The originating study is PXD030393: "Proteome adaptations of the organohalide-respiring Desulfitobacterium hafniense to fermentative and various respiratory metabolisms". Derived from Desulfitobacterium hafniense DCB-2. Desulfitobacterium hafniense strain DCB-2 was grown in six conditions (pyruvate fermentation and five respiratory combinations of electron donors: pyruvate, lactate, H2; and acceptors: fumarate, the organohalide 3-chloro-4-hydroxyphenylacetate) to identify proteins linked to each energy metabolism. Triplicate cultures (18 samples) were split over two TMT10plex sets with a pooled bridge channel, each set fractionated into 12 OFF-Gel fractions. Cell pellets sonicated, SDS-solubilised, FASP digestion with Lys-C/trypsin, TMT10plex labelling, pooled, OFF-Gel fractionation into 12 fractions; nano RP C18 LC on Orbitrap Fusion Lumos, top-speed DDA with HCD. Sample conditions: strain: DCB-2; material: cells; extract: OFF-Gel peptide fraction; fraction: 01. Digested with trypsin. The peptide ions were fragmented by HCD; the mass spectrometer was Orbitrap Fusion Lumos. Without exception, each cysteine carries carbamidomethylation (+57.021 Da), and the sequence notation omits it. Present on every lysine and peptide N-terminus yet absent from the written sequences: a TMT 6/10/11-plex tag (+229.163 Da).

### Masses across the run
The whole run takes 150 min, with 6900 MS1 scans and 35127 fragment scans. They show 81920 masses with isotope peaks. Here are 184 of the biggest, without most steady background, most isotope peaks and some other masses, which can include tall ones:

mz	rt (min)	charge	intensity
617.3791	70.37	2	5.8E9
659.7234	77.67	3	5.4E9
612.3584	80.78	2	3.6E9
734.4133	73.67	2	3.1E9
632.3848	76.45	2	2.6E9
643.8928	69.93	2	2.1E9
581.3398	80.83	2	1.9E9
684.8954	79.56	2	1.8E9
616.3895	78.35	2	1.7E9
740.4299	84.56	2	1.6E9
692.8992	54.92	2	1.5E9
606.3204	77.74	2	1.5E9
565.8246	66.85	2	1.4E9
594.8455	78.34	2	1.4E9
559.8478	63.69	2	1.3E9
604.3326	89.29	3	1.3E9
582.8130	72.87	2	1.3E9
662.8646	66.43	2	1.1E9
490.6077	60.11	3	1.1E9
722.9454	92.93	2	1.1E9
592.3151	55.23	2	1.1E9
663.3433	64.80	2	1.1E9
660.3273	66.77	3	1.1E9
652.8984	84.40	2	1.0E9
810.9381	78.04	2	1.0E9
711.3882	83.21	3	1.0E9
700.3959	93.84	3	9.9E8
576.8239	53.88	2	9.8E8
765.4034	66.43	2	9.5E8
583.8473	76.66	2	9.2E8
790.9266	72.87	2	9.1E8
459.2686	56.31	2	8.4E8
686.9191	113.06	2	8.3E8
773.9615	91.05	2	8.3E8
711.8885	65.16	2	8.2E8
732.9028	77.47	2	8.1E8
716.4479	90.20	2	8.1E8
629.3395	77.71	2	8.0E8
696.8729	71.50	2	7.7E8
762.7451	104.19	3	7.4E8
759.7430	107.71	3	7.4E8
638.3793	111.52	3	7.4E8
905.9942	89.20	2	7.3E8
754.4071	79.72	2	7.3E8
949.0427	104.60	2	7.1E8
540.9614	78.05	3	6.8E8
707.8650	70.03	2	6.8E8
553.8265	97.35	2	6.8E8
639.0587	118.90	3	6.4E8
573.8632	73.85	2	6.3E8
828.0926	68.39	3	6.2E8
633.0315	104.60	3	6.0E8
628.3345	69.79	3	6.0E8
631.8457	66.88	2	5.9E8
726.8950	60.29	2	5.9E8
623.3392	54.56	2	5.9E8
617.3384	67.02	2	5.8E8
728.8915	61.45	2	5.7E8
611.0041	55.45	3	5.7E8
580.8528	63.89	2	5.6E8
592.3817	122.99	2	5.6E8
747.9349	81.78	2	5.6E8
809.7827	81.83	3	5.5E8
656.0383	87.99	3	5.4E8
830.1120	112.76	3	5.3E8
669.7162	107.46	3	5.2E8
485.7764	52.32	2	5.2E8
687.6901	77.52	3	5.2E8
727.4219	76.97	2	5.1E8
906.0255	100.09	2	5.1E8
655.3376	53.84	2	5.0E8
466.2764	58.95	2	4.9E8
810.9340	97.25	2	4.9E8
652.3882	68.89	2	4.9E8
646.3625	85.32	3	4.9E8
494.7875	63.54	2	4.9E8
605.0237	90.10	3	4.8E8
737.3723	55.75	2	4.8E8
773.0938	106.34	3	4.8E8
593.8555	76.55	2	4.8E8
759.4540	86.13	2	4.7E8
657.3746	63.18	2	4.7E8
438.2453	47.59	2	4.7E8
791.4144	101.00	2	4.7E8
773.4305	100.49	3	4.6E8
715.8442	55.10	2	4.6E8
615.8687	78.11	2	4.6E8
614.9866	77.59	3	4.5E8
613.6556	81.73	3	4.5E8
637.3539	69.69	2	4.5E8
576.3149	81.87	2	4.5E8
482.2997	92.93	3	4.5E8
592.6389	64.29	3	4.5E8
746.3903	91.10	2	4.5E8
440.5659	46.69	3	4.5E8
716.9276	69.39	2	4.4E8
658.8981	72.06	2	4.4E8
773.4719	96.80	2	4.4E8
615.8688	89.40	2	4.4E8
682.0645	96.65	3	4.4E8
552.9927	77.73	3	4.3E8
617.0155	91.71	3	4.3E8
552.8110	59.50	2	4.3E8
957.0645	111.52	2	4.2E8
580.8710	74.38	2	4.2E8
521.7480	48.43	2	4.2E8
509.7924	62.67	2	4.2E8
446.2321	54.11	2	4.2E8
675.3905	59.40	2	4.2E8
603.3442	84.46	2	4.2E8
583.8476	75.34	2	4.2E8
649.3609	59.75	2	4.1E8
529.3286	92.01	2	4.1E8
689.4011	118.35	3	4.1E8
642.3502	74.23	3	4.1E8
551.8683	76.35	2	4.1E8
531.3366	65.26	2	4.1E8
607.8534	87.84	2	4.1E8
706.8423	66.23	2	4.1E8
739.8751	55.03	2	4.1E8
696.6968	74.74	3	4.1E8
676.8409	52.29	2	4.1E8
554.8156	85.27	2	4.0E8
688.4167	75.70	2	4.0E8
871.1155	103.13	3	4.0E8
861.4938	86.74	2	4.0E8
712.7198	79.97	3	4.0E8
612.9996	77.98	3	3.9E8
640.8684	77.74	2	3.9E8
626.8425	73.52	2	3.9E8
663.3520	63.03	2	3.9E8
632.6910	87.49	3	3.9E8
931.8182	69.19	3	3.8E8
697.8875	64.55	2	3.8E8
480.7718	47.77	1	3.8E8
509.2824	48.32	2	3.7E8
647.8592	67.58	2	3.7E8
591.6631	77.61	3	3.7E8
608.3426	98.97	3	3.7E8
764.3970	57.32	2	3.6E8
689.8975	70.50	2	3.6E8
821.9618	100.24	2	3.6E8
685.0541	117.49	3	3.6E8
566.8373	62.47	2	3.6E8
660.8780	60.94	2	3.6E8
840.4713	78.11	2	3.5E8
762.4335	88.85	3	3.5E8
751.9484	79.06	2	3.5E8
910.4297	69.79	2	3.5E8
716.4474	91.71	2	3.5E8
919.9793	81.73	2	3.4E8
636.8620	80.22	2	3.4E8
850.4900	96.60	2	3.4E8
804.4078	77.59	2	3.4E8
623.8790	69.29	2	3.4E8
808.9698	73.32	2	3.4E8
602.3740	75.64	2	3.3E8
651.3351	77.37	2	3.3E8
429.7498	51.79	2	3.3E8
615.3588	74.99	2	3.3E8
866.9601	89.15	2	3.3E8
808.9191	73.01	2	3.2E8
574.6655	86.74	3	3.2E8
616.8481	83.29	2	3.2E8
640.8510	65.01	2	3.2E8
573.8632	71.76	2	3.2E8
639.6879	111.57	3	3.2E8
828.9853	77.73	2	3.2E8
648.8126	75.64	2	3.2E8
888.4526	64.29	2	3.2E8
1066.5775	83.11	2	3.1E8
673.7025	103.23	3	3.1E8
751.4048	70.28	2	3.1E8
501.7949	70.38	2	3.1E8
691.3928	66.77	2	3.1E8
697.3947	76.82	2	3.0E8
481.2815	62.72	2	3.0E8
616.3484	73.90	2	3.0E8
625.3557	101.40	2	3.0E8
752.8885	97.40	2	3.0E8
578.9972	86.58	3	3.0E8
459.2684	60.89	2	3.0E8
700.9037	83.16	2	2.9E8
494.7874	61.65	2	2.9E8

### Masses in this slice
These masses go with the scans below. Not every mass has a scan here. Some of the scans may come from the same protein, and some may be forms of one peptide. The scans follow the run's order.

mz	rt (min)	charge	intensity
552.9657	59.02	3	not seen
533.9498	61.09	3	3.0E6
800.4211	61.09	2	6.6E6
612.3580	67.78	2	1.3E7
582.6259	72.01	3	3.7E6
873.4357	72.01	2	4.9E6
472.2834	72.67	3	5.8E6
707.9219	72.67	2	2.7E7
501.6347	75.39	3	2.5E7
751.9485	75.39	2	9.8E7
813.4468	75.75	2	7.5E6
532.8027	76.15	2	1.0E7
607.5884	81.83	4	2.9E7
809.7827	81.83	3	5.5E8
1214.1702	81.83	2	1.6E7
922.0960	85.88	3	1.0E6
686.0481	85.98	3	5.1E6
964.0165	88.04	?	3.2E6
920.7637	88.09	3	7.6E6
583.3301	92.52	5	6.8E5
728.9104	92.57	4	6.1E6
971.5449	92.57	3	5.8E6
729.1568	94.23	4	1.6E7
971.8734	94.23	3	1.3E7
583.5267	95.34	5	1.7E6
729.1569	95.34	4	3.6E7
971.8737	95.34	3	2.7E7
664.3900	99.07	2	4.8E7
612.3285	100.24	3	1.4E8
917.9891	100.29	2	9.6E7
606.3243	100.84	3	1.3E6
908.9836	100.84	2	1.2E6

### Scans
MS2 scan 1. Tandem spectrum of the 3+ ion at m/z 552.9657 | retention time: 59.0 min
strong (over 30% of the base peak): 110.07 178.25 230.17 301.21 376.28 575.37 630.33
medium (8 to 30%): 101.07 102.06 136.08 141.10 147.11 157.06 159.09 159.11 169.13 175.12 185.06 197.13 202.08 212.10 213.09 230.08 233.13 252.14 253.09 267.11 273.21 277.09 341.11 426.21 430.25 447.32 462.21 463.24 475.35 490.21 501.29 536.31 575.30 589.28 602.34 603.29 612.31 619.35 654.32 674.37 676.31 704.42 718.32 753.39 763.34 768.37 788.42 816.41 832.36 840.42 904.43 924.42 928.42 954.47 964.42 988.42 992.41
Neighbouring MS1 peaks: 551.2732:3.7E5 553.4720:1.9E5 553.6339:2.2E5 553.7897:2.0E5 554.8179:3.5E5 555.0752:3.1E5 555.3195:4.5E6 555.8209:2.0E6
Fragment ions: y1 +K 376.28, y2 +A 447.32, y3 +Q 575.37, y4 +E 704.42, b1 +A 301.21, b2 +Q(deam) 430.25, b3 +A 501.29, b4 +E 630.33, b5 +W 816.41, a1 273.21, a4 602.34, a5 788.42, Q immonium 101.07, E immonium 102.06, H immonium 110.07, W immonium 159.09, tag ion 230.17
Possible peptides: {"AQ(deam)AEWHEQAK": "99%"}
Source protein: Major membrane immunogen, membrane-anchored lipoprotein (Dhaf_1503, B8FP30)

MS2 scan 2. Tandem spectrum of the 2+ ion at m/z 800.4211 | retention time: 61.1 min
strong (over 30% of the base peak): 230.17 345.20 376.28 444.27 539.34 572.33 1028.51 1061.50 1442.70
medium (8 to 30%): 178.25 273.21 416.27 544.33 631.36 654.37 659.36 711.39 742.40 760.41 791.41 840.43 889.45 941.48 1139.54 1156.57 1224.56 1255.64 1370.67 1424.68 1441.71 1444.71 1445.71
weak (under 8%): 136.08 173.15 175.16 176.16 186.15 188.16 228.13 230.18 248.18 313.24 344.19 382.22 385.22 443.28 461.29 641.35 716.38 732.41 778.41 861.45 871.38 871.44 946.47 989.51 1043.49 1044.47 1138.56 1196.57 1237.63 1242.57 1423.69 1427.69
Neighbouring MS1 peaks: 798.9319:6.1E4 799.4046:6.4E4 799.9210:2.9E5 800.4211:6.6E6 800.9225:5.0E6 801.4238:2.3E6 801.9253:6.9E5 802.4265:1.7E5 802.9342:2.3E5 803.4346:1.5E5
Fragment ions: y1 +K 376.28, y2 +Y 539.34, y3 +D 654.37, y4 +G 711.39, y5 +E 840.43, y6 +T 941.48, y7 +S 1028.51, y8 +Q 1156.57, y9 +V 1255.64, b1 +D 345.20, b2 +V 444.27, b3 +Q 572.33, b4 +S 659.36, b5 +T 760.41, b6 +E 889.45, b7 +G 946.47, b8 +D 1061.50, b9 +Y 1224.56, y8-H2O 1138.56, y8-NH3 1139.54, y9-H2O 1237.63, b4-H2O 641.35, b5-H2O 742.40, b6-H2O 871.44, b8-H2O 1043.49, b8-NH3 1044.47, a2 416.27, a3 544.33, a4 631.36, a5 732.41, a6 861.45, a9 1196.57, precursor-H2O++ 791.41, internal VQ 228.13, Y immonium 136.08, tag ion 230.17
Possible peptides: {"DVQSTEGDYK": "99%"}
Source protein: Major membrane immunogen, membrane-anchored lipoprotein (Dhaf_1503, B8FP30)

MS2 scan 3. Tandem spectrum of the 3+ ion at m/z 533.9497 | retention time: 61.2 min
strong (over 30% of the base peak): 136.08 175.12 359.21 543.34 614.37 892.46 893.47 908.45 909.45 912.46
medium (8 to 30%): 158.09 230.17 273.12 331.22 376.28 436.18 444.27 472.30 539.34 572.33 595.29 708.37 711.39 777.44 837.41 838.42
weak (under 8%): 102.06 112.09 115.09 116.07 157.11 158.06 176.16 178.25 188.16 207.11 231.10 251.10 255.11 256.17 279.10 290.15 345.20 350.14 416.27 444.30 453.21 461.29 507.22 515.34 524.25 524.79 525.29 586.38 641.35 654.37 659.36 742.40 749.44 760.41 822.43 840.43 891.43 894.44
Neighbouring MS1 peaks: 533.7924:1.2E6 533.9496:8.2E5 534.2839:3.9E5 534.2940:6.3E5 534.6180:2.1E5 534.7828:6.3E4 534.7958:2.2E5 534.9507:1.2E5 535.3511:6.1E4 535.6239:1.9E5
The same neutral mass as scan 2, in a different charge state and at about the same time. Recurring here: scan 2's b3, b4, b5, y1, y2, y3, y4 and y5.
Fragment ions: y1 +K 376.28, y2 +Y 539.34, y3 +D 654.37, y4 +G 711.39, y5 +E 840.43, b1 +D 345.20, b2 +V 444.27, b3 +Q 572.33, b4 +S 659.36, b5 +T 760.41, y5-H2O 822.43, b4-H2O 641.35, b5-H2O 742.40, a2 416.27, E immonium 102.06, Y immonium 136.08, tag ion 230.17
Possible peptides: {"DVQSTEGDYK": "99%"}
Source protein: Major membrane immunogen, membrane-anchored lipoprotein (Dhaf_1503, B8FP30)
Likely co-fragmented peptide: ELAAYDR/2 at m/z 533.79, with y1 175.12, y2 290.15, y3 453.21, b2 472.30, y4 524.25, b3 543.34, y5 595.29, b4 614.37, y6 708.37, b5 777.44, b6 892.46

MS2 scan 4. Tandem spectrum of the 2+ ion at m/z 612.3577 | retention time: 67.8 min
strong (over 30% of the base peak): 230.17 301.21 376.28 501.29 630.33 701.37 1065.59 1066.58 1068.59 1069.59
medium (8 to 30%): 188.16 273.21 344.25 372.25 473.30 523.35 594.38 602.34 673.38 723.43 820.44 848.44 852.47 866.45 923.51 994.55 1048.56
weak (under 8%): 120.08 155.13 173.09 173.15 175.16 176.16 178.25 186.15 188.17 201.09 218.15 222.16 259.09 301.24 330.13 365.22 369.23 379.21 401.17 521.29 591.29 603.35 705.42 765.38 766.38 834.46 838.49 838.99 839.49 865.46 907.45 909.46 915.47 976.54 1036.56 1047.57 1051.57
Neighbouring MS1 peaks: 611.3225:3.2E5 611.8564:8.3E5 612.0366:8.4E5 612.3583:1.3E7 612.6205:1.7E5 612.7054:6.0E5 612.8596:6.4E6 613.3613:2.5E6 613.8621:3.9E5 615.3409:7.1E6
Fragment ions: y1 +K 376.28, y2 +F 523.35, y3 +A 594.38, y4 +E 723.43, y5 +E 852.47, y6 +A 923.51, b1 +A 301.21, b2 +A 372.25, b3 +E 501.29, b4 +E 630.33, b5 +A 701.37, b6 +F 848.44, y4-H2O 705.42, y5-H2O 834.46, a1 273.21, a2 344.25, a3 473.30, a4 602.34, a5 673.38, a6 820.44, precursor-H2O++ 603.35, internal AE-CO 173.09, internal AE 201.09, internal EE 259.09, internal AEE 330.13, internal AEEA 401.17, F immonium 120.08, tag ion 230.17
Possible peptides: {"AAEEAFK": "99%"}
Source protein: Major membrane immunogen, membrane-anchored lipoprotein (Dhaf_1503, B8FP30)

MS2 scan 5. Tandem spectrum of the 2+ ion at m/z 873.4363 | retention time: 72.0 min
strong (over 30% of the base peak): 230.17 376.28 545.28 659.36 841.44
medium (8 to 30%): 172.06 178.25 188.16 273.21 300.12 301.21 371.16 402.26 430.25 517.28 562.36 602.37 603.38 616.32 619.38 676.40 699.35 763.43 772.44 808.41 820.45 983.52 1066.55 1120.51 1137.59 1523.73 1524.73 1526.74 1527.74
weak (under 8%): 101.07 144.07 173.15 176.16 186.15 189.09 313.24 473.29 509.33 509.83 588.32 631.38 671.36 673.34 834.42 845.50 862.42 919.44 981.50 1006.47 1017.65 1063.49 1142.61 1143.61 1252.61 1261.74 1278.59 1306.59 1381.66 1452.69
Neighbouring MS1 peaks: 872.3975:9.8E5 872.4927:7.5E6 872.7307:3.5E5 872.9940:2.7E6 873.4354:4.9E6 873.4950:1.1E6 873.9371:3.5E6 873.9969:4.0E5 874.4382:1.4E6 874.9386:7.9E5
Fragment ions: y1 +K 376.28, y2 +W 562.36, y3 +G 619.38, y4 +G 676.40, y5 +S 763.43, y6 +G 820.45, y7 +Y 983.52, b1 +A 301.21, b2 +E 430.25, b3 +D 545.28, b4 +A 616.32, y8-CH4SO 1066.55, y9-CH4SO 1137.59, y10-CH4SO 1252.61, y11-CH4SO 1381.66, b5-CH4SO 699.35, b6-CH4SO 862.42, b7-CH4SO 919.44, b8-CH4SO 1006.47, b9-CH4SO 1063.49, b10-CH4SO 1120.51, b11-CH4SO 1306.59, a1 273.21, a2 402.26, a3 517.28, a4 588.32, precursor-CH4SO++ 841.44, tag ion 230.17
Possible peptides: {"AEDAM(ox)YGSGGWK": "99%"}
Source protein: Major membrane immunogen, membrane-anchored lipoprotein (Dhaf_1503, B8FP30)

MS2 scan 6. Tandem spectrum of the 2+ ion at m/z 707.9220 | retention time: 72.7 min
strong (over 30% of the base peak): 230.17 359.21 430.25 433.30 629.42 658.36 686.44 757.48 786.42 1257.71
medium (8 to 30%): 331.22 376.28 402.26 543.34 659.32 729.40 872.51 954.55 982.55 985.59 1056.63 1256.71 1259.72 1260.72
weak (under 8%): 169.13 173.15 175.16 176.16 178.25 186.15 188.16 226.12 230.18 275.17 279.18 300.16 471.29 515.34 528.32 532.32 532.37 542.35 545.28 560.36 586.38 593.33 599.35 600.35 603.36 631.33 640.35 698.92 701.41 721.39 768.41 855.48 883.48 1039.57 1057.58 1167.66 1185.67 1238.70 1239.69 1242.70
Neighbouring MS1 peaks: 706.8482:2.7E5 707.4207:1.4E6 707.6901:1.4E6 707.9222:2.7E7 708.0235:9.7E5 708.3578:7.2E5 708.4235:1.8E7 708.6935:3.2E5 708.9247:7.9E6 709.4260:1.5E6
Fragment ions: y1 +K 376.28, y2 +G 433.30, y3 +V 532.37, y4 +P 629.42, y5 +G 686.44, y6 +A 757.48, y7 +D 872.51, y8 +L 985.59, y9 +A 1056.63, b1 +Q(deam) 359.21, b2 +A 430.25, b3 +L 543.34, b4 +D 658.36, b5 +A 729.40, b6 +G 786.42, b7 +P 883.48, b8 +V 982.55, b9 +G 1039.57, y7-NH3 855.48, b4-H2O 640.35, b6-H2O 768.41, a1 331.22, a2 402.26, a3 515.34, a5 701.41, a8 954.55, precursor-H2O++ 698.92, internal AGP 226.12, internal ALD 300.16, tag ion 230.17
Possible peptides: {"Q(deam)ALDAGPVGK": "99%"}
Source protein: Major membrane immunogen, membrane-anchored lipoprotein (Dhaf_1503, B8FP30)

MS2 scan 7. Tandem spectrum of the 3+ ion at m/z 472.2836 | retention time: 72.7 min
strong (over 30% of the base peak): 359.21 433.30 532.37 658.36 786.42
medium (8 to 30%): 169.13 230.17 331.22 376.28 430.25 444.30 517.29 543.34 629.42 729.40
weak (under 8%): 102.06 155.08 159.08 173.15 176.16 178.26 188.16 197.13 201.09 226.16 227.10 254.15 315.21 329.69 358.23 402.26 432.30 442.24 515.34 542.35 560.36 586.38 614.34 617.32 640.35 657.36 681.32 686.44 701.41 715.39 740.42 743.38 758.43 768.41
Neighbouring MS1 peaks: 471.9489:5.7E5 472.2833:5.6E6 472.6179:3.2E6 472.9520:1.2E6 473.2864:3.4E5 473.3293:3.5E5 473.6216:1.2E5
The same neutral mass as scan 6, in a different charge state and at about the same time. The peaks in common include scan 6's b4, b5, b6, y1, y2, y3, y4 and y5.
Fragment ions: y1 +K 376.28, y2 +G 433.30, y3 +V 532.37, y4 +P 629.42, y4++ 315.21, y5 +G 686.44, b1 +Q(deam) 359.21, b2 +A 430.25, b3 +L 543.34, b4 +D 658.36, b5 +A 729.40, b6 +G 786.42, b4-H2O 640.35, b6-H2O 768.41, a1 331.22, a2 402.26, a3 515.34, a5 701.41, a6 758.43, internal GP 155.08, internal PV-CO 169.13, internal PV 197.13, internal GPV 254.15, tag ion 230.17
Possible peptides: {"Q(deam)ALDAGPVGK": "99%"}
Source protein: Major membrane immunogen, membrane-anchored lipoprotein (Dhaf_1503, B8FP30)

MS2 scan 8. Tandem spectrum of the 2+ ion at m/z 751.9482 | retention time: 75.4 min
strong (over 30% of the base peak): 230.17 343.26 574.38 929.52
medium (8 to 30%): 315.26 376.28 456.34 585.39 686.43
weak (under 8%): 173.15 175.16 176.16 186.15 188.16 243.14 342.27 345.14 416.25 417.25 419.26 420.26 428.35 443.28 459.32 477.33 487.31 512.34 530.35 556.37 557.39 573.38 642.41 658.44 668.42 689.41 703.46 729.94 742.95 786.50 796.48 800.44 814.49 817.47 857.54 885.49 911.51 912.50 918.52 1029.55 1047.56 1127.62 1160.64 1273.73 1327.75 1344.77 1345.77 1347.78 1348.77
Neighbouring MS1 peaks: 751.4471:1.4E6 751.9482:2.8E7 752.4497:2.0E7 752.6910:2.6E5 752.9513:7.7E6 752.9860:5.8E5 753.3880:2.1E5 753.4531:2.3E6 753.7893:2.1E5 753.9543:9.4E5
Fragment ions: y1 +K 376.28, y2 +T 477.33, y3 +P 574.38, y4 +D 689.41, y5 +Q 817.47, y6 +T 918.52, y7 +E 1047.56, y8 +I 1160.64, b1 +L 343.26, b2 +I 456.34, b3 +E 585.39, b4 +T 686.43, b5 +Q 814.49, b6 +D 929.52, b8 +PT 1127.62, y2-H2O 459.32, y3-H2O 556.37, y5-NH3 800.44, y7-H2O 1029.55, b4-H2O 668.42, b5-H2O 796.48, b6-H2O 911.51, b6-NH3 912.50, a1 315.26, a2 428.35, a3 557.39, a4 658.44, a5 786.50, precursor-H2O++ 742.95, internal IE 243.14, internal TQD 345.14, tag ion 230.17
Possible peptides: {"LIETQDPTK": "99%"}
Source protein: Major membrane immunogen, membrane-anchored lipoprotein (Dhaf_1503, B8FP30)

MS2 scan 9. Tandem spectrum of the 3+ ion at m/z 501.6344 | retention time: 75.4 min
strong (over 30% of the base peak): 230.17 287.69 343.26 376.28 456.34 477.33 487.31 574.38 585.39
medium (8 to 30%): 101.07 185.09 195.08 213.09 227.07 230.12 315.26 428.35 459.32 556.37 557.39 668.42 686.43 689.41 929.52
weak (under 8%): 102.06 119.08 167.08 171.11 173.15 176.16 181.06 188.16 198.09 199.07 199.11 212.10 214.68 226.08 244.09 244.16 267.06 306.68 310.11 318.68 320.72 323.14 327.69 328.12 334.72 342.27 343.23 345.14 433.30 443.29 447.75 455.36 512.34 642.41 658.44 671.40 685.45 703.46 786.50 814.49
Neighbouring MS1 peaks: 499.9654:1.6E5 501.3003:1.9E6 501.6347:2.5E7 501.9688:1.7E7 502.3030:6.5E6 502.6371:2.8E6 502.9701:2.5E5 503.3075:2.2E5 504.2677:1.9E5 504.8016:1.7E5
The same neutral mass as scan 8, in a different charge state and at about the same time. Shared peaks include that scan's b3, b4, b5, b6, y1, y2, y3 and y4.
Fragment ions: y1 +K 376.28, y2 +T 477.33, y3 +P 574.38, y3++ 287.69, y4 +D 689.41, b1 +L 343.26, b2 +I 456.34, b3 +E 585.39, b4 +T 686.43, b5 +Q 814.49, b6 +D 929.52, y2-H2O 459.32, y3-H2O 556.37, y4-H2O 671.40, b4-H2O 668.42, a1 315.26, a2 428.35, a3 557.39, a4 658.44, a5 786.50, internal PT-CO 171.11, internal DP-CO 185.09, internal PT 199.11, internal TQ-H2O 212.10, internal DP 213.09, internal TQ 230.12, internal QD 244.09, internal TQD 345.14, Q immonium 101.07, E immonium 102.06, tag ion 230.17
Possible peptides: {"LIETQDPTK": "99%"}
Source protein: Major membrane immunogen, membrane-anchored lipoprotein (Dhaf_1503, B8FP30)

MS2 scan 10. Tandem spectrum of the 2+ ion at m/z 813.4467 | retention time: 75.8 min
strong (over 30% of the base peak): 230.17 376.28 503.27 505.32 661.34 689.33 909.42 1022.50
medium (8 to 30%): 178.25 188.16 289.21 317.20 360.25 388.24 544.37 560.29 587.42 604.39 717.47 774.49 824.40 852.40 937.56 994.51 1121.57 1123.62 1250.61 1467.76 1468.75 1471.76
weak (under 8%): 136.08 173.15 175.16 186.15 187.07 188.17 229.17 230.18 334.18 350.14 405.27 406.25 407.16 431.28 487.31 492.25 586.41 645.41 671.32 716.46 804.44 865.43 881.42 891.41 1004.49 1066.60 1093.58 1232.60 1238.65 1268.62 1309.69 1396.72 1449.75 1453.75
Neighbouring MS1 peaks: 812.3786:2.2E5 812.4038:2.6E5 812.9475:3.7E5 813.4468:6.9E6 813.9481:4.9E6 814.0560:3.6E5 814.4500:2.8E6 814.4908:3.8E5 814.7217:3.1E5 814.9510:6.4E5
Fragment ions: y1 +K 376.28, y2 +E 505.32, y3 +V 604.39, y4 +L 717.47, y5 +G 774.49, y6 +Y 937.56, y7 +E 1066.60, y8 +G 1123.62, y9 +D 1238.65, y10 +A 1309.69, b1 +S 317.20, b2 +A 388.24, b3 +D 503.27, b4 +G 560.29, b5 +E 689.33, b6 +Y 852.40, b7 +G 909.42, b8 +L 1022.50, b9 +V 1121.57, b10 +E 1250.61, y2-H2O 487.31, b5-H2O 671.32, b7-H2O 891.41, b8-H2O 1004.49, b10-H2O 1232.60, a1 289.21, a2 360.25, a5 661.34, a6 824.40, a7 881.42, a8 994.51, a9 1093.58, precursor-H2O++ 804.44, internal AD 187.07, internal YGL 334.18, internal GEY 350.14, internal GEYG 407.16, Y immonium 136.08, tag ion 230.17
Possible peptides: {"SADGEYGLVEK": "99%"}
Source protein: Major membrane immunogen, membrane-anchored lipoprotein (Dhaf_1503, B8FP30)

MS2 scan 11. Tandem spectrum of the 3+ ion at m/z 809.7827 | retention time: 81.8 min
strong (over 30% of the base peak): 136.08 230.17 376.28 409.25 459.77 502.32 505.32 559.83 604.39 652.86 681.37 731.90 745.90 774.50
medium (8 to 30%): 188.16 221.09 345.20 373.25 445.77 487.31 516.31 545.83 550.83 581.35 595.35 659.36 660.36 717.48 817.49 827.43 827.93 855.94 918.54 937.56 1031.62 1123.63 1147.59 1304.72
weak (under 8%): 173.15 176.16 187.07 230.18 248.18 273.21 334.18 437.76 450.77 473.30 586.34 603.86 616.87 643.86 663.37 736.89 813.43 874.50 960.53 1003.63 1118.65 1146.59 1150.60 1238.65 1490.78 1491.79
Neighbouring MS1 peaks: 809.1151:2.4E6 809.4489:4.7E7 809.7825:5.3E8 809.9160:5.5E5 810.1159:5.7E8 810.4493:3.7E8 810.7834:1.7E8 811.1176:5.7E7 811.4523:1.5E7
Relative to scan 10, this peptide measures about 801.45 Da heavier. The peaks in common include scan 10's y1, y2, y3, y4, y5, y6, y8 and y9. Moved by the same mass: that scan's b1 to 1118.65 (b6 here), b3 to 1304.72 (b8 here), b5 to 1490.78 (b10 here).
Fragment ions: y1 +K 376.28, y2 +E 505.32, y3 +V 604.39, y4 +L 717.48, y5 +G 774.50, y6 +Y 937.56, y8 +GE 1123.63, y9 +D 1238.65, b1 +D 345.20, b3 +KD 817.49, b3++ 409.25, b4 +T 918.54, b4++ 459.77, b5 +L 1031.62, b5++ 516.31, b6 +S 1118.65, b6++ 559.83, b7++ +A 595.35, b8 +D 1304.72, b8++ 652.86, b9++ +G 681.37, b10 +E 1490.78, b10++ 745.90, b11++ +Y 827.43, b12++ +G 855.94, y2-H2O 487.31, y12-H2O 1491.79, b4-H2O++ 450.77, b6-H2O++ 550.83, b7-H2O++ 586.34, b8-H2O++ 643.86, b10-H2O++ 736.89, a5 1003.63, internal AD 187.07, internal YG 221.09, internal YGL 334.18, internal KD 473.30, Y immonium 136.08, tag ion 230.17, b11++ 13C 827.93
Possible peptides: {"DKDTLSADGEYGLVEK": "99%"}
Source protein: Major membrane immunogen, membrane-anchored lipoprotein (Dhaf_1503, B8FP30)

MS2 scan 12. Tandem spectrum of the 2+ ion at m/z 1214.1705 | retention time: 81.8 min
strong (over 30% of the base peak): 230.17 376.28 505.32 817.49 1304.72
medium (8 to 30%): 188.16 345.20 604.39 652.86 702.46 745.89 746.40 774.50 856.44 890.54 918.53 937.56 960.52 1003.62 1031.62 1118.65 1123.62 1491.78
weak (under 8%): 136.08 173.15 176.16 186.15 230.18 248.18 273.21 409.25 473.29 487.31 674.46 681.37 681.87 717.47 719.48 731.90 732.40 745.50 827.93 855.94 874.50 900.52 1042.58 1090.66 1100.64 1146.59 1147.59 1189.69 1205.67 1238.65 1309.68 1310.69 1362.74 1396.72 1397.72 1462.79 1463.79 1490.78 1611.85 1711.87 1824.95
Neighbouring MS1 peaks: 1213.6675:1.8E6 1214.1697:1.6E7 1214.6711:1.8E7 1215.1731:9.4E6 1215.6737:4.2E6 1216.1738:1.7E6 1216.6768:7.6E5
The same neutral mass as scan 11, in a different charge state and at about the same time. Shared peaks include scan 11's y1, y2, y3, y4, y5, y6, y8 and y9.
Fragment ions: y1 +K 376.28, y2 +E 505.32, y3 +V 604.39, y4 +L 717.47, y5 +G 774.50, y6 +Y 937.56, y8 +GE 1123.62, y9 +D 1238.65, y10 +A 1309.68, y11 +S 1396.72, b1 +D 345.20, b2 +K 702.46, b3 +D 817.49, b4 +T 918.53, b5 +L 1031.62, b6 +S 1118.65, b7 +A 1189.69, b8 +D 1304.72, b8++ 652.86, b9++ +G 681.37, b10 +E 1490.78, b10++ 745.89, b12++ +YG 855.94, y2-H2O 487.31, y12-H2O 1491.78, y12-H2O++ 746.40, b4-H2O 900.52, b6-H2O 1100.64, a2 674.46, a4 890.54, a5 1003.62, a6 1090.66, a10 1462.79, precursor-NH3++ 1205.67, internal KD 473.29, Y immonium 136.08, tag ion 230.17, b9++ 13C 681.87, b12++ 13C 856.44, y10 13C 1310.69, y11 13C 1397.72, a10 13C 1463.79
Possible peptides: {"DKDTLSADGEYGLVEK": "99%"}
Source protein: Major membrane immunogen, membrane-anchored lipoprotein (Dhaf_1503, B8FP30)

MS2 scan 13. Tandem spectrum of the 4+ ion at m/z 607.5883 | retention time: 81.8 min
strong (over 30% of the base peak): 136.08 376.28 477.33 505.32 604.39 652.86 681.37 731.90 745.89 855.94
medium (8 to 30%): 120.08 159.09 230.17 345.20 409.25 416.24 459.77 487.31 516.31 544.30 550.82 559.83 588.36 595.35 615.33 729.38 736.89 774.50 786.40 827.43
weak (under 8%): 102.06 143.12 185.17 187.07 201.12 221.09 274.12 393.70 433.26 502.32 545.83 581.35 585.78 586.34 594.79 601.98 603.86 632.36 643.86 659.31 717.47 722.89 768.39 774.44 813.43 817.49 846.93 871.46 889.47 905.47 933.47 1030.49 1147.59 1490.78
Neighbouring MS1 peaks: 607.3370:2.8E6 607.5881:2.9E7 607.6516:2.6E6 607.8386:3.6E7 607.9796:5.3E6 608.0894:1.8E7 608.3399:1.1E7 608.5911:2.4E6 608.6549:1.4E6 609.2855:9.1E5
The same neutral mass as scan 11, at another charge and at about the same time. Recurring here: that scan's b10++, b11++, b12++, y1, y2, y3, y4 and y5.
Fragment ions: y1 +K 376.28, y2 +E 505.32, y3 +V 604.39, y4 +L 717.47, y5 +G 774.50, b1 +D 345.20, b3 +KD 817.49, b3++ 409.25, b4++ +T 459.77, b5++ +L 516.31, b6++ +S 559.83, b7++ +A 595.35, b8++ +D 652.86, b9++ +G 681.37, b10 +E 1490.78, b10++ 745.89, b11++ +Y 827.43, b12++ +G 855.94, y2-H2O 487.31, b6-H2O++ 550.82, b7-H2O++ 586.34, b8-H2O++ 643.86, b10-H2O++ 736.89, b12-H2O++ 846.93, internal AD 187.07, internal LS 201.12, internal YG 221.09, E immonium 102.06, Y immonium 136.08, tag ion 230.17
Possible peptides: {"DKDTLSADGEYGLVEK": "99%"}
Source protein: Major membrane immunogen, membrane-anchored lipoprotein (Dhaf_1503, B8FP30)

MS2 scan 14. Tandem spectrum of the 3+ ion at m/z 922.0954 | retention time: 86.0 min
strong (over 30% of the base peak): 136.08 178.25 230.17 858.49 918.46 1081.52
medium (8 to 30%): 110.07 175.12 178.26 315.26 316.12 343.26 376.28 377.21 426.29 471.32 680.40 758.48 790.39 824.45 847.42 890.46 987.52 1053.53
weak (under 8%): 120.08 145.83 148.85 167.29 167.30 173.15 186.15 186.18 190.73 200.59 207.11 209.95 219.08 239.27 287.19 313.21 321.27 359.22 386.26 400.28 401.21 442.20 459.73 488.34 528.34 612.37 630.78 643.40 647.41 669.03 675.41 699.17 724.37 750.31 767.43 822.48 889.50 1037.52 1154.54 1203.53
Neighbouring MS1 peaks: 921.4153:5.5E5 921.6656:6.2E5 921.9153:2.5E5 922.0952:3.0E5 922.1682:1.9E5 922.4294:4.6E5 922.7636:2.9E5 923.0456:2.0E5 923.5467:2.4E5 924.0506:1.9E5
Fragment ions: y1 +K 376.28, y4 +GGW(kyn) 680.40, y5 +S 767.43, y6 +G 824.45, y7 +Y 987.52, b1 +G 287.19, b5 790.39, b6 +G 847.42, b7 +A 918.46, b8 +Y 1081.52, a7 890.46, a8 1053.53, internal AED 316.12, Y immonium 136.08, tag ion 230.17
Possible peptides: {"GPYQDGAYYAEDAM(ox)YGSGGW(kyn)K": "85%", "something else": "15%"}
Source protein: Major membrane immunogen, membrane-anchored lipoprotein (Dhaf_1503, B8FP30)

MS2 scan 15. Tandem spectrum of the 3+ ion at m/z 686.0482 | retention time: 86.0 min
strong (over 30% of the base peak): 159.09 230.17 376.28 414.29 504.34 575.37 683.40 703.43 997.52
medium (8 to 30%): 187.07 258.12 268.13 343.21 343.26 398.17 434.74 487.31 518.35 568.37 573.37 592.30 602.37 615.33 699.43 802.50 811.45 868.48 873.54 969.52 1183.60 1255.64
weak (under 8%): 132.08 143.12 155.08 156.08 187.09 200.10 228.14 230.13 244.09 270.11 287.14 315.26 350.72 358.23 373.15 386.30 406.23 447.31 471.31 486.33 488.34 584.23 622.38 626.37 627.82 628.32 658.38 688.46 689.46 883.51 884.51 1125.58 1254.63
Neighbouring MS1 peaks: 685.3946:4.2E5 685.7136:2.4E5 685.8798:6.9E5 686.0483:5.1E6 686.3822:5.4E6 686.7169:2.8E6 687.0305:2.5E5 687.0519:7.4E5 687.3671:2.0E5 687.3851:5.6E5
Fragment ions: y1 +K 376.28, y2 +Q 504.34, y3 +A 575.37, y4 +Q 703.43, y5 +V 802.50, y6 +A 873.54, b1 +L 343.26, b2 +A 414.29, b4 +PG 568.37, b5 +N(deam) 683.40, b6 +Q 811.45, b7 +G 868.48, b8 +E 997.52, b9 +W 1183.60, b10 +A 1254.63, y2-H2O 486.33, y2-NH3 487.31, a1 315.26, a2 386.30, a8 969.52, internal PG 155.08, internal GE 187.07, internal QA 200.10, internal VQ 228.14, internal WA-CO 230.13, internal N(deam)Q 244.09, internal WA 258.12, internal PGN(deam) 270.11, internal GEW 373.15, internal PGN(deam)Q 398.17, internal PGN(deam)QGE 584.23, W immonium 159.09, tag ion 230.17, b10 13C 1255.64
Possible peptides: {"LAPGN(deam)QGEWAVQAQK": "98%"}
Source protein: Major membrane immunogen, membrane-anchored lipoprotein (Dhaf_1503, B8FP30)

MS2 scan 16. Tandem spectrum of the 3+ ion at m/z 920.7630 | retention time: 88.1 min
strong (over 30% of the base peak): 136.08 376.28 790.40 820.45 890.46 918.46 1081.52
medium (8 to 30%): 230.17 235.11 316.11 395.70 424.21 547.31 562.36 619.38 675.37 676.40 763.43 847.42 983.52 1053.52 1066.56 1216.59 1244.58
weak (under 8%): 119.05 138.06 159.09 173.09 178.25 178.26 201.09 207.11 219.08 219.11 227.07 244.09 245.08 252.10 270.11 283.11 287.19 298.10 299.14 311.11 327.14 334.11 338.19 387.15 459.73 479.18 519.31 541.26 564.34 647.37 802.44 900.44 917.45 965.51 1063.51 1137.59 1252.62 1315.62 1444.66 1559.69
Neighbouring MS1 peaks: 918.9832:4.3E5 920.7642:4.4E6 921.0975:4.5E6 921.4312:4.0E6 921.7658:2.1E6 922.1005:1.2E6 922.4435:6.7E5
Against scan 14, the neutral mass is about 4.00 Da lighter. Shared peaks include that scan's b1, b5, b6, b7, b8 and y1. Moved by the same mass: that scan's y4 to 676.40, y5 to 763.43, y6 to 820.45, y7 to 983.52.
Fragment ions: y1 +K 376.28, y2 +W 562.36, y3 +G 619.38, y4 +G 676.40, y5 +S 763.43, y6 +G 820.45, y7 +Y 983.52, b1 +G 287.19, b3 +PY 547.31, b4 +Q 675.37, b5 +D 790.40, b6 +G 847.42, b7 +A 918.46, b8 +Y 1081.52, b9 +Y 1244.58, b10 +A 1315.62, b11 +E 1444.66, b12 +D 1559.69, y6-H2O 802.44, y7-H2O 965.51, y8-CH4SO 1066.56, y9-CH4SO 1137.59, y10-CH4SO 1252.62, b7-H2O 900.44, b8-H2O 1063.51, a3 519.31, a4 647.37, a7 890.46, a8 1053.52, a9 1216.59, internal AE-CO 173.09, internal AE 201.09, internal AY-CO 207.11, internal AM(ox) 219.08, internal ED-H2O 227.07, internal AY 235.11, internal QD 244.09, internal ED 245.08, internal M(ox)Y-CO 283.11, internal AED-H2O 298.10, internal YY-CO 299.14, internal M(ox)Y 311.11, internal AED 316.11, internal YY 327.14, internal DAM(ox) 334.11, internal AEDA 387.15, internal YAED 479.18, Y immonium 136.08, W immonium 159.09, tag ion 230.17
Possible peptides: {"GPYQDGAYYAEDAM(ox)YGSGGWK": "99%"}
Source protein: Major membrane immunogen, membrane-anchored lipoprotein (Dhaf_1503, B8FP30)

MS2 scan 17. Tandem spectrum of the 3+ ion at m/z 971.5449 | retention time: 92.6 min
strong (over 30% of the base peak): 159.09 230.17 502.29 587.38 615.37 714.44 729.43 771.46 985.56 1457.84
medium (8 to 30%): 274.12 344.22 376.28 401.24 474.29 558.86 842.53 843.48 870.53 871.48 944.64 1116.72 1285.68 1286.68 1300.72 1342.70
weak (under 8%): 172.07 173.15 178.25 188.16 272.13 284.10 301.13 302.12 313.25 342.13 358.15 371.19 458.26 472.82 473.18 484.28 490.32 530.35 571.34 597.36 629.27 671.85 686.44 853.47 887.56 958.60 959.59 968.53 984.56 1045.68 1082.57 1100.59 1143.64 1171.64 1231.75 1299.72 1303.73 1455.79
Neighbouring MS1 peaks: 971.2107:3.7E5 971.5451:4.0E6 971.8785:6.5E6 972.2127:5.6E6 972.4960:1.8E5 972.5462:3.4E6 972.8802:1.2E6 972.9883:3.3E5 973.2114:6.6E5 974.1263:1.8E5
Fragment ions: y1 +K 376.28, y2 +N 490.32, y3 +P 587.38, y4 +K 944.64, y4++ 472.82, y5 +T 1045.68, y6 +A 1116.72, y6++ 558.86, y7 +D 1231.75, y9 +PE 1457.84, y9++ 729.43, b1 +N 344.22, b2 +G 401.24, b3 +T 502.29, b4 +I 615.37, b5 +V 714.44, b6 +G 771.46, b7 +V 870.53, b8 +D 985.56, b9 +W 1171.64, b10 +N 1285.68, b11 +G 1342.70, b12 +I 1455.79, b3-H2O 484.28, b4-H2O 597.36, b8-NH3 968.53, a3 474.29, a5 686.44, a7 842.53, a9 1143.64, internal NG 172.07, internal GVD 272.13, internal DW-CO 274.12, internal WN 301.13, internal DW 302.12, internal PED 342.13, internal WNG 358.15, internal VGVD 371.19, internal DWNG 473.18, internal ATK 530.35, internal PEDATK 871.48, W immonium 159.09, tag ion 230.17, b10 13C 1286.68
Possible peptides: {"NGTIVGVDWNGIPEDATKPNK": "99%"}
Source protein: Major membrane immunogen, membrane-anchored lipoprotein (Dhaf_1503, B8FP30)

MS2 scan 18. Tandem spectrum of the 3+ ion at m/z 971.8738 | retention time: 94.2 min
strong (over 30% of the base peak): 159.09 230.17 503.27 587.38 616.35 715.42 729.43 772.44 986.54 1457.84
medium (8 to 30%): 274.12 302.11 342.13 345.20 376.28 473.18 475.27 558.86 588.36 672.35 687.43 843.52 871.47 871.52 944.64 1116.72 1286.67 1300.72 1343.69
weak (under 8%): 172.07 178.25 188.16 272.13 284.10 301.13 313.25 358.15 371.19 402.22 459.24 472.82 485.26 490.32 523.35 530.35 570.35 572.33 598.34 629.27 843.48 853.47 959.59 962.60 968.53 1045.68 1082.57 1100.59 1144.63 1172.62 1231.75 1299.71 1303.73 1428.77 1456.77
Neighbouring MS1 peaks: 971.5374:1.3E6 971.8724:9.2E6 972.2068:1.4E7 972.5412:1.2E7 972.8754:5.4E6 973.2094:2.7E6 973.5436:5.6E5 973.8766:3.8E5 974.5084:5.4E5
Against scan 17, the neutral mass is about 0.99 Da heavier. Shared peaks include that scan's y4, y4++, y5, y6, y6++, y7, y9 and y9++. Moved by the same mass: scan 17's b1 to 345.20, b2 to 402.22, b3 to 503.27, b4 to 616.35, b5 to 715.42.
Fragment ions: y1 +K 376.28, y2 +N 490.32, y3 +P 587.38, y4 +K 944.64, y4++ 472.82, y5 +T 1045.68, y5++ 523.35, y6 +A 1116.72, y6++ 558.86, y7 +D 1231.75, y9 +PE 1457.84, y9++ 729.43, b1 +N(deam) 345.20, b2 +G 402.22, b3 +T 503.27, b4 +I 616.35, b5 +V 715.42, b6 +G 772.44, b7 +V 871.52, b8 +D 986.54, b9 +W 1172.62, b10 +N 1286.67, b11 +G 1343.69, b12 +I 1456.77, y3-NH3 570.35, b3-H2O 485.26, b4-H2O 598.34, b8-H2O 968.53, a3 475.27, a4 588.36, a5 687.43, a7 843.52, a9 1144.63, a12 1428.77, internal NG 172.07, internal GVD 272.13, internal DW-CO 274.12, internal WN 301.13, internal DW 302.11, internal PED 342.13, internal WNG 358.15, internal VGVD 371.19, internal DWNG 473.18, internal ATK 530.35, internal PEDATK 871.47, W immonium 159.09, tag ion 230.17
Possible peptides: {"N(deam)GTIVGVDWNGIPEDATKPNK": "99%"}
Source protein: Major membrane immunogen, membrane-anchored lipoprotein (Dhaf_1503, B8FP30)

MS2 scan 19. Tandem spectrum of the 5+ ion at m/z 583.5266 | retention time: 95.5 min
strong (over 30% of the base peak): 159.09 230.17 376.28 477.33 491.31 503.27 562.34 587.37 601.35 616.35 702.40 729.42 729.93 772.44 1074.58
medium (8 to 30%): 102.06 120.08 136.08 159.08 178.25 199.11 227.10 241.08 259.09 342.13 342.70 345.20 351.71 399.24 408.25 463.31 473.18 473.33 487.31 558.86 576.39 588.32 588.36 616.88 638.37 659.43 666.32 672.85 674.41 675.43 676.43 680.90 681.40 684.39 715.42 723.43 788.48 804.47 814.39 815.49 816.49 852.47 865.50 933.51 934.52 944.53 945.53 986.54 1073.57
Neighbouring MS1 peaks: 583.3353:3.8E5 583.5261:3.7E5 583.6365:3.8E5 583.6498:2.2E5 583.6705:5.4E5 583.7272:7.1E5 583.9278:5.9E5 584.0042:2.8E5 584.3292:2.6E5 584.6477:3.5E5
The same neutral mass as scan 18, at another charge. Shared peaks include that scan's b4, b5, b6, b8, y1, y3, y6++ and y9++.
Fragment ions: y1 +K 376.28, y3 +PN 587.37, y6++ +ATK 558.86, y8++ +ED 680.90, y9++ +P 729.42, b1 +N(deam) 345.20, b3 +GT 503.27, b4 +I 616.35, b5 +V 715.42, b6 +G 772.44, b8 +VD 986.54, a4 588.36, internal PED 342.13, internal DWNG 473.18, E immonium 102.06, W immonium 159.09, tag ion 230.17, y8++ 13C 681.40, y9++ 13C 729.93
Possible peptides: {"N(deam)GTIVGVDWNGIPEDATKPNK": "99%"}
Source protein: Major membrane immunogen, membrane-anchored lipoprotein (Dhaf_1503, B8FP30)

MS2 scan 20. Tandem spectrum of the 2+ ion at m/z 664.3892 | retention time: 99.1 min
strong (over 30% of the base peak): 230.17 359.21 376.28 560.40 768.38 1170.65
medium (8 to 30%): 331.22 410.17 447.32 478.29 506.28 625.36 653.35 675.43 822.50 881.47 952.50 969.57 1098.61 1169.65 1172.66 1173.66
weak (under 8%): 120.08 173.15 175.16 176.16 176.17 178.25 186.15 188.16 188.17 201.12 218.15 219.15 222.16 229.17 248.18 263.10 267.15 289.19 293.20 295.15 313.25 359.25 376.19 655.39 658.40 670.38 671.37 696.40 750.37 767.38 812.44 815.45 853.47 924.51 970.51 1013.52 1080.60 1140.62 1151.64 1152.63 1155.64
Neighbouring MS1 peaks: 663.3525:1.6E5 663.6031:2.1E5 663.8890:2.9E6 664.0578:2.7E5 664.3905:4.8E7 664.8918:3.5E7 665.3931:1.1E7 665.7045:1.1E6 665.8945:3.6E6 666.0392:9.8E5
Fragment ions: y1 +K 376.28, y2 +A 447.32, y3 +L 560.40, y4 +D 675.43, y5 +F 822.50, y6 +F 969.57, b1 +E 359.21, b2 +F 506.28, b3 +F 653.35, b4 +D 768.38, b5 +L 881.47, b6 +A 952.50, y1-NH3 359.25, y4-NH3 658.40, b4-H2O 750.37, a1 331.22, a2 478.29, a3 625.36, a5 853.47, a6 924.51, precursor-H2O++ 655.39, internal FD 263.10, internal FF-CO 267.15, internal FF 295.15, internal FDL 376.19, internal FFD 410.17, F immonium 120.08, tag ion 230.17
Possible peptides: {"EFFDLAK": "99%"}
Source protein: Major membrane immunogen, membrane-anchored lipoprotein (Dhaf_1503, B8FP30)

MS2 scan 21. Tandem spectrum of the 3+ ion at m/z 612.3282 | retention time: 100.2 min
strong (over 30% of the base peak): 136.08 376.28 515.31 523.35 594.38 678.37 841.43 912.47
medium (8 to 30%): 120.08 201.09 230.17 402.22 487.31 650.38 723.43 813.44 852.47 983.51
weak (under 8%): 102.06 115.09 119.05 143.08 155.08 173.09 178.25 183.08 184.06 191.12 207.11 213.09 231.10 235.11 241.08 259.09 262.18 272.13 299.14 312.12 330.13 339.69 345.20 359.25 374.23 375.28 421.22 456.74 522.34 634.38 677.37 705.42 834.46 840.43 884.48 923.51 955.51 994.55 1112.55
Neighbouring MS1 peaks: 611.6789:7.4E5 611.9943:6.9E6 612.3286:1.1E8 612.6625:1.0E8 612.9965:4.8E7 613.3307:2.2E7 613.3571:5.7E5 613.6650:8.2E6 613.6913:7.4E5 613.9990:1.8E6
Compared with scan 4, this peptide measures about 611.26 Da heavier. The peaks in common include that scan's y1, y2, y3, y4, y5 and y6. Moved by the same mass: that scan's b1 to 912.47 (b6 here), b2 to 983.51 (b7 here), b3 to 1112.55 (b8 here).
Fragment ions: y1 +K 376.28, y2 +F 523.35, y2++ 262.18, y3 +A 594.38, y4 +E 723.43, y5 +E 852.47, y6 +A 923.51, y7 +A 994.55, b1 +D 345.20, b2 +G 402.22, b3 +I 515.31, b4 +Y 678.37, b5 +Y 841.43, b6 +A 912.47, b7 +A 983.51, b8 +E 1112.55, y1-NH3 359.25, y4-H2O 705.42, y5-H2O 834.46, a2 374.23, a3 487.31, a4 650.38, a5 813.44, a6 884.48, a7 955.51, internal AA-CO 115.09, internal AA 143.08, internal AE-CO 173.09, internal AE-H2O 183.08, internal AE 201.09, internal YA-CO 207.11, internal EE-CO 231.10, internal YA 235.11, internal EE-H2O 241.08, internal EE 259.09, internal AAE 272.13, internal AEE-H2O 312.12, internal AEE 330.13, E immonium 102.06, F immonium 120.08, Y immonium 136.08, tag ion 230.17
Possible peptides: {"DGIYYAAEEAFK": "99%"}
Source protein: Major membrane immunogen, membrane-anchored lipoprotein (Dhaf_1503, B8FP30)

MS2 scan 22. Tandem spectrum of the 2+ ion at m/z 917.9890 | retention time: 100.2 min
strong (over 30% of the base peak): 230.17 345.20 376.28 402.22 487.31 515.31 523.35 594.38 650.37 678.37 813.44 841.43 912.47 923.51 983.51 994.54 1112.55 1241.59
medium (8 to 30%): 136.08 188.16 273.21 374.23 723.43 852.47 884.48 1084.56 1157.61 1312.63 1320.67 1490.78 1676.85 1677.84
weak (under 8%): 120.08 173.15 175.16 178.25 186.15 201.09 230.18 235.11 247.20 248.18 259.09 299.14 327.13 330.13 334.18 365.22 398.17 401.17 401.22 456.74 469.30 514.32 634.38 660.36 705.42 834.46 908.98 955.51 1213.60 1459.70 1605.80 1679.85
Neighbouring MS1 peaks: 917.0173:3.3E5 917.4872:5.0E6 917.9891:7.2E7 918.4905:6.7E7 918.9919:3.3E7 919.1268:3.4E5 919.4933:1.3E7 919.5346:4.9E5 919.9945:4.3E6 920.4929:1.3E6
Same neutral mass as scan 21, in a different charge state and at about the same time. Recurring here: scan 21's b8, y1, y2, y3, y4, y5, y6 and y7.
Fragment ions: y1 +K 376.28, y2 +F 523.35, y3 +A 594.38, y4 +E 723.43, y5 +E 852.47, y6 +A 923.51, y7 +A 994.54, y8 +Y 1157.61, y9 +Y 1320.67, y11 +GI 1490.78, b1 +D 345.20, b2 +G 402.22, b3 +I 515.31, b4 +Y 678.37, b5 +Y 841.43, b6 +A 912.47, b7 +A 983.51, b8 +E 1112.55, b9 +E 1241.59, b10 +A 1312.63, b11 +F 1459.70, y4-H2O 705.42, y5-H2O 834.46, b4-H2O 660.36, a2 374.23, a3 487.31, a4 650.37, a5 813.44, a6 884.48, a7 955.51, a8 1084.56, a9 1213.60, precursor-H2O++ 908.98, internal AE 201.09, internal YA 235.11, internal EE 259.09, internal YY-CO 299.14, internal YY 327.13, internal AEE 330.13, internal GIY 334.18, internal YYA 398.17, internal AAEE 401.17, F immonium 120.08, Y immonium 136.08, tag ion 230.17
Possible peptides: {"DGIYYAAEEAFK": "99%"}
Source protein: Major membrane immunogen, membrane-anchored lipoprotein (Dhaf_1503, B8FP30)

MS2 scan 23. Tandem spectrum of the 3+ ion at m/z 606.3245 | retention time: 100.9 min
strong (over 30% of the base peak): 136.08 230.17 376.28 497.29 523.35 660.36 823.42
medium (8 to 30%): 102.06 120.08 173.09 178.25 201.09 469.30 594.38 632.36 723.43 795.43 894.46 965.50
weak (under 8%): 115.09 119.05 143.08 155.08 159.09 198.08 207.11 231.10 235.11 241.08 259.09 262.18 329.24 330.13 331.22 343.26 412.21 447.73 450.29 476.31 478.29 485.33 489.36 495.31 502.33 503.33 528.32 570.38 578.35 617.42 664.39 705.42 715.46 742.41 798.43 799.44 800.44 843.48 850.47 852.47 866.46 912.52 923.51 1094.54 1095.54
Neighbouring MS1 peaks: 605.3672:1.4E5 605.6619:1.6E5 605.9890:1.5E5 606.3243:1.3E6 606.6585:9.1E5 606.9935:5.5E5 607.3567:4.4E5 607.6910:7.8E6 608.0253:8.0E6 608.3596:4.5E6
Against scan 21, the neutral mass is about 18.01 Da lighter. Shared peaks include scan 21's y1, y2, y2++, y3, y4, y5 and y6. Shifted by that mass: that scan's b3 to 497.29, b4 to 660.36, b5 to 823.42, b6 to 894.46, b7 to 965.50.
Fragment ions: y1 +K 376.28, y2 +F 523.35, y2++ 262.18, y3 +A 594.38, y4 +E 723.43, y5 +E 852.47, y6 +A 923.51, b3 +D(-h2o)GI 497.29, b4 +Y 660.36, b5 +Y 823.42, b6 +A 894.46, b7 +A 965.50, b8 +E 1094.54, y4-H2O 705.42, a3 469.30, a4 632.36, a5 795.43, a6 866.46, internal AA-CO 115.09, internal AA 143.08, internal AE-CO 173.09, internal AE 201.09, internal YA-CO 207.11, internal EE-CO 231.10, internal YA 235.11, internal EE-H2O 241.08, internal EE 259.09, internal AEE 330.13, E immonium 102.06, F immonium 120.08, Y immonium 136.08, tag ion 230.17, b8 13C 1095.54
Possible peptides: {"D(-h2o)GIYYAAEEAFK": "85%", "something else": "15%"}
Source protein: Major membrane immunogen, membrane-anchored lipoprotein (Dhaf_1503, B8FP30)

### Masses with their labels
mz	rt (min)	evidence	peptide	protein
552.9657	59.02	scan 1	AQ(deam)AEWHEQAK	Major membrane immunogen, membrane-anchored lipoprotein (B8FP30)
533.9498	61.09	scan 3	DVQSTEGDYK	Major membrane immunogen, membrane-anchored lipoprotein (B8FP30)
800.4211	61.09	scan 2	DVQSTEGDYK	Major membrane immunogen, membrane-anchored lipoprotein (B8FP30)
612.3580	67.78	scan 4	AAEEAFK	Major membrane immunogen, membrane-anchored lipoprotein (B8FP30)
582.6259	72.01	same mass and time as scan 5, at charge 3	AEDAM(ox)YGSGGWK	Major membrane immunogen, membrane-anchored lipoprotein (B8FP30)
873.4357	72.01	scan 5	AEDAM(ox)YGSGGWK	Major membrane immunogen, membrane-anchored lipoprotein (B8FP30)
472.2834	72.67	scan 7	Q(deam)ALDAGPVGK	Major membrane immunogen, membrane-anchored lipoprotein (B8FP30)
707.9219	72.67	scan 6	Q(deam)ALDAGPVGK	Major membrane immunogen, membrane-anchored lipoprotein (B8FP30)
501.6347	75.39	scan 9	LIETQDPTK	Major membrane immunogen, membrane-anchored lipoprotein (B8FP30)
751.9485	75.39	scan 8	LIETQDPTK	Major membrane immunogen, membrane-anchored lipoprotein (B8FP30)
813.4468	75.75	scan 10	SADGEYGLVEK	Major membrane immunogen, membrane-anchored lipoprotein (B8FP30)
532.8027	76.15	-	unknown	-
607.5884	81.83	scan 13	DKDTLSADGEYGLVEK	Major membrane immunogen, membrane-anchored lipoprotein (B8FP30)
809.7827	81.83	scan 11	DKDTLSADGEYGLVEK	Major membrane immunogen, membrane-anchored lipoprotein (B8FP30)
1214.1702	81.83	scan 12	DKDTLSADGEYGLVEK	Major membrane immunogen, membrane-anchored lipoprotein (B8FP30)
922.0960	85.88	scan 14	GPYQDGAYYAEDAM(ox)YGSGGW(kyn)K	Major membrane immunogen, membrane-anchored lipoprotein (B8FP30)
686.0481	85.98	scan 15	LAPGN(deam)QGEWAVQAQK	Major membrane immunogen, membrane-anchored lipoprotein (B8FP30)
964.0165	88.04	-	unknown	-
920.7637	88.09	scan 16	GPYQDGAYYAEDAM(ox)YGSGGWK	Major membrane immunogen, membrane-anchored lipoprotein (B8FP30)
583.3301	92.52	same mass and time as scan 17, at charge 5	NGTIVGVDWNGIPEDATKPNK	Major membrane immunogen, membrane-anchored lipoprotein (B8FP30)
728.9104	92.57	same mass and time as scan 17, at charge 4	NGTIVGVDWNGIPEDATKPNK	Major membrane immunogen, membrane-anchored lipoprotein (B8FP30)
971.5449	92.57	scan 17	NGTIVGVDWNGIPEDATKPNK	Major membrane immunogen, membrane-anchored lipoprotein (B8FP30)
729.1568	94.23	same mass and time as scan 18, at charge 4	N(deam)GTIVGVDWNGIPEDATKPNK	Major membrane immunogen, membrane-anchored lipoprotein (B8FP30)
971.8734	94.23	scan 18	N(deam)GTIVGVDWNGIPEDATKPNK	Major membrane immunogen, membrane-anchored lipoprotein (B8FP30)
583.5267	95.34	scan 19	N(deam)GTIVGVDWNGIPEDATKPNK	Major membrane immunogen, membrane-anchored lipoprotein (B8FP30)
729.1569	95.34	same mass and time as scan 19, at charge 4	N(deam)GTIVGVDWNGIPEDATKPNK	Major membrane immunogen, membrane-anchored lipoprotein (B8FP30)
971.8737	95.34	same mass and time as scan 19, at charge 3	N(deam)GTIVGVDWNGIPEDATKPNK	Major membrane immunogen, membrane-anchored lipoprotein (B8FP30)
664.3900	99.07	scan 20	EFFDLAK	Major membrane immunogen, membrane-anchored lipoprotein (B8FP30)
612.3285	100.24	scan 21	DGIYYAAEEAFK	Major membrane immunogen, membrane-anchored lipoprotein (B8FP30)
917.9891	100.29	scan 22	DGIYYAAEEAFK	Major membrane immunogen, membrane-anchored lipoprotein (B8FP30)
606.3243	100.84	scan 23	D(-h2o)GIYYAAEEAFK	Major membrane immunogen, membrane-anchored lipoprotein (B8FP30)
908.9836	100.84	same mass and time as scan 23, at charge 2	D(-h2o)GIYYAAEEAFK	Major membrane immunogen, membrane-anchored lipoprotein (B8FP30)

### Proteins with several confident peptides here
- Scans 1, 2, 3, 4, 5, 6, 7, 8, 9, 10, 11, 12, 13, 14, 15, 16, 17, 18, 19, 20, 21, 22 and 23: 13 peptides of Major membrane immunogen, membrane-anchored lipoprotein (Dhaf_1503, B8FP30). These scans cover residues 120-128, 150-187, 214-229, 232-241, 298-309 and 322-367 of its 415 residues.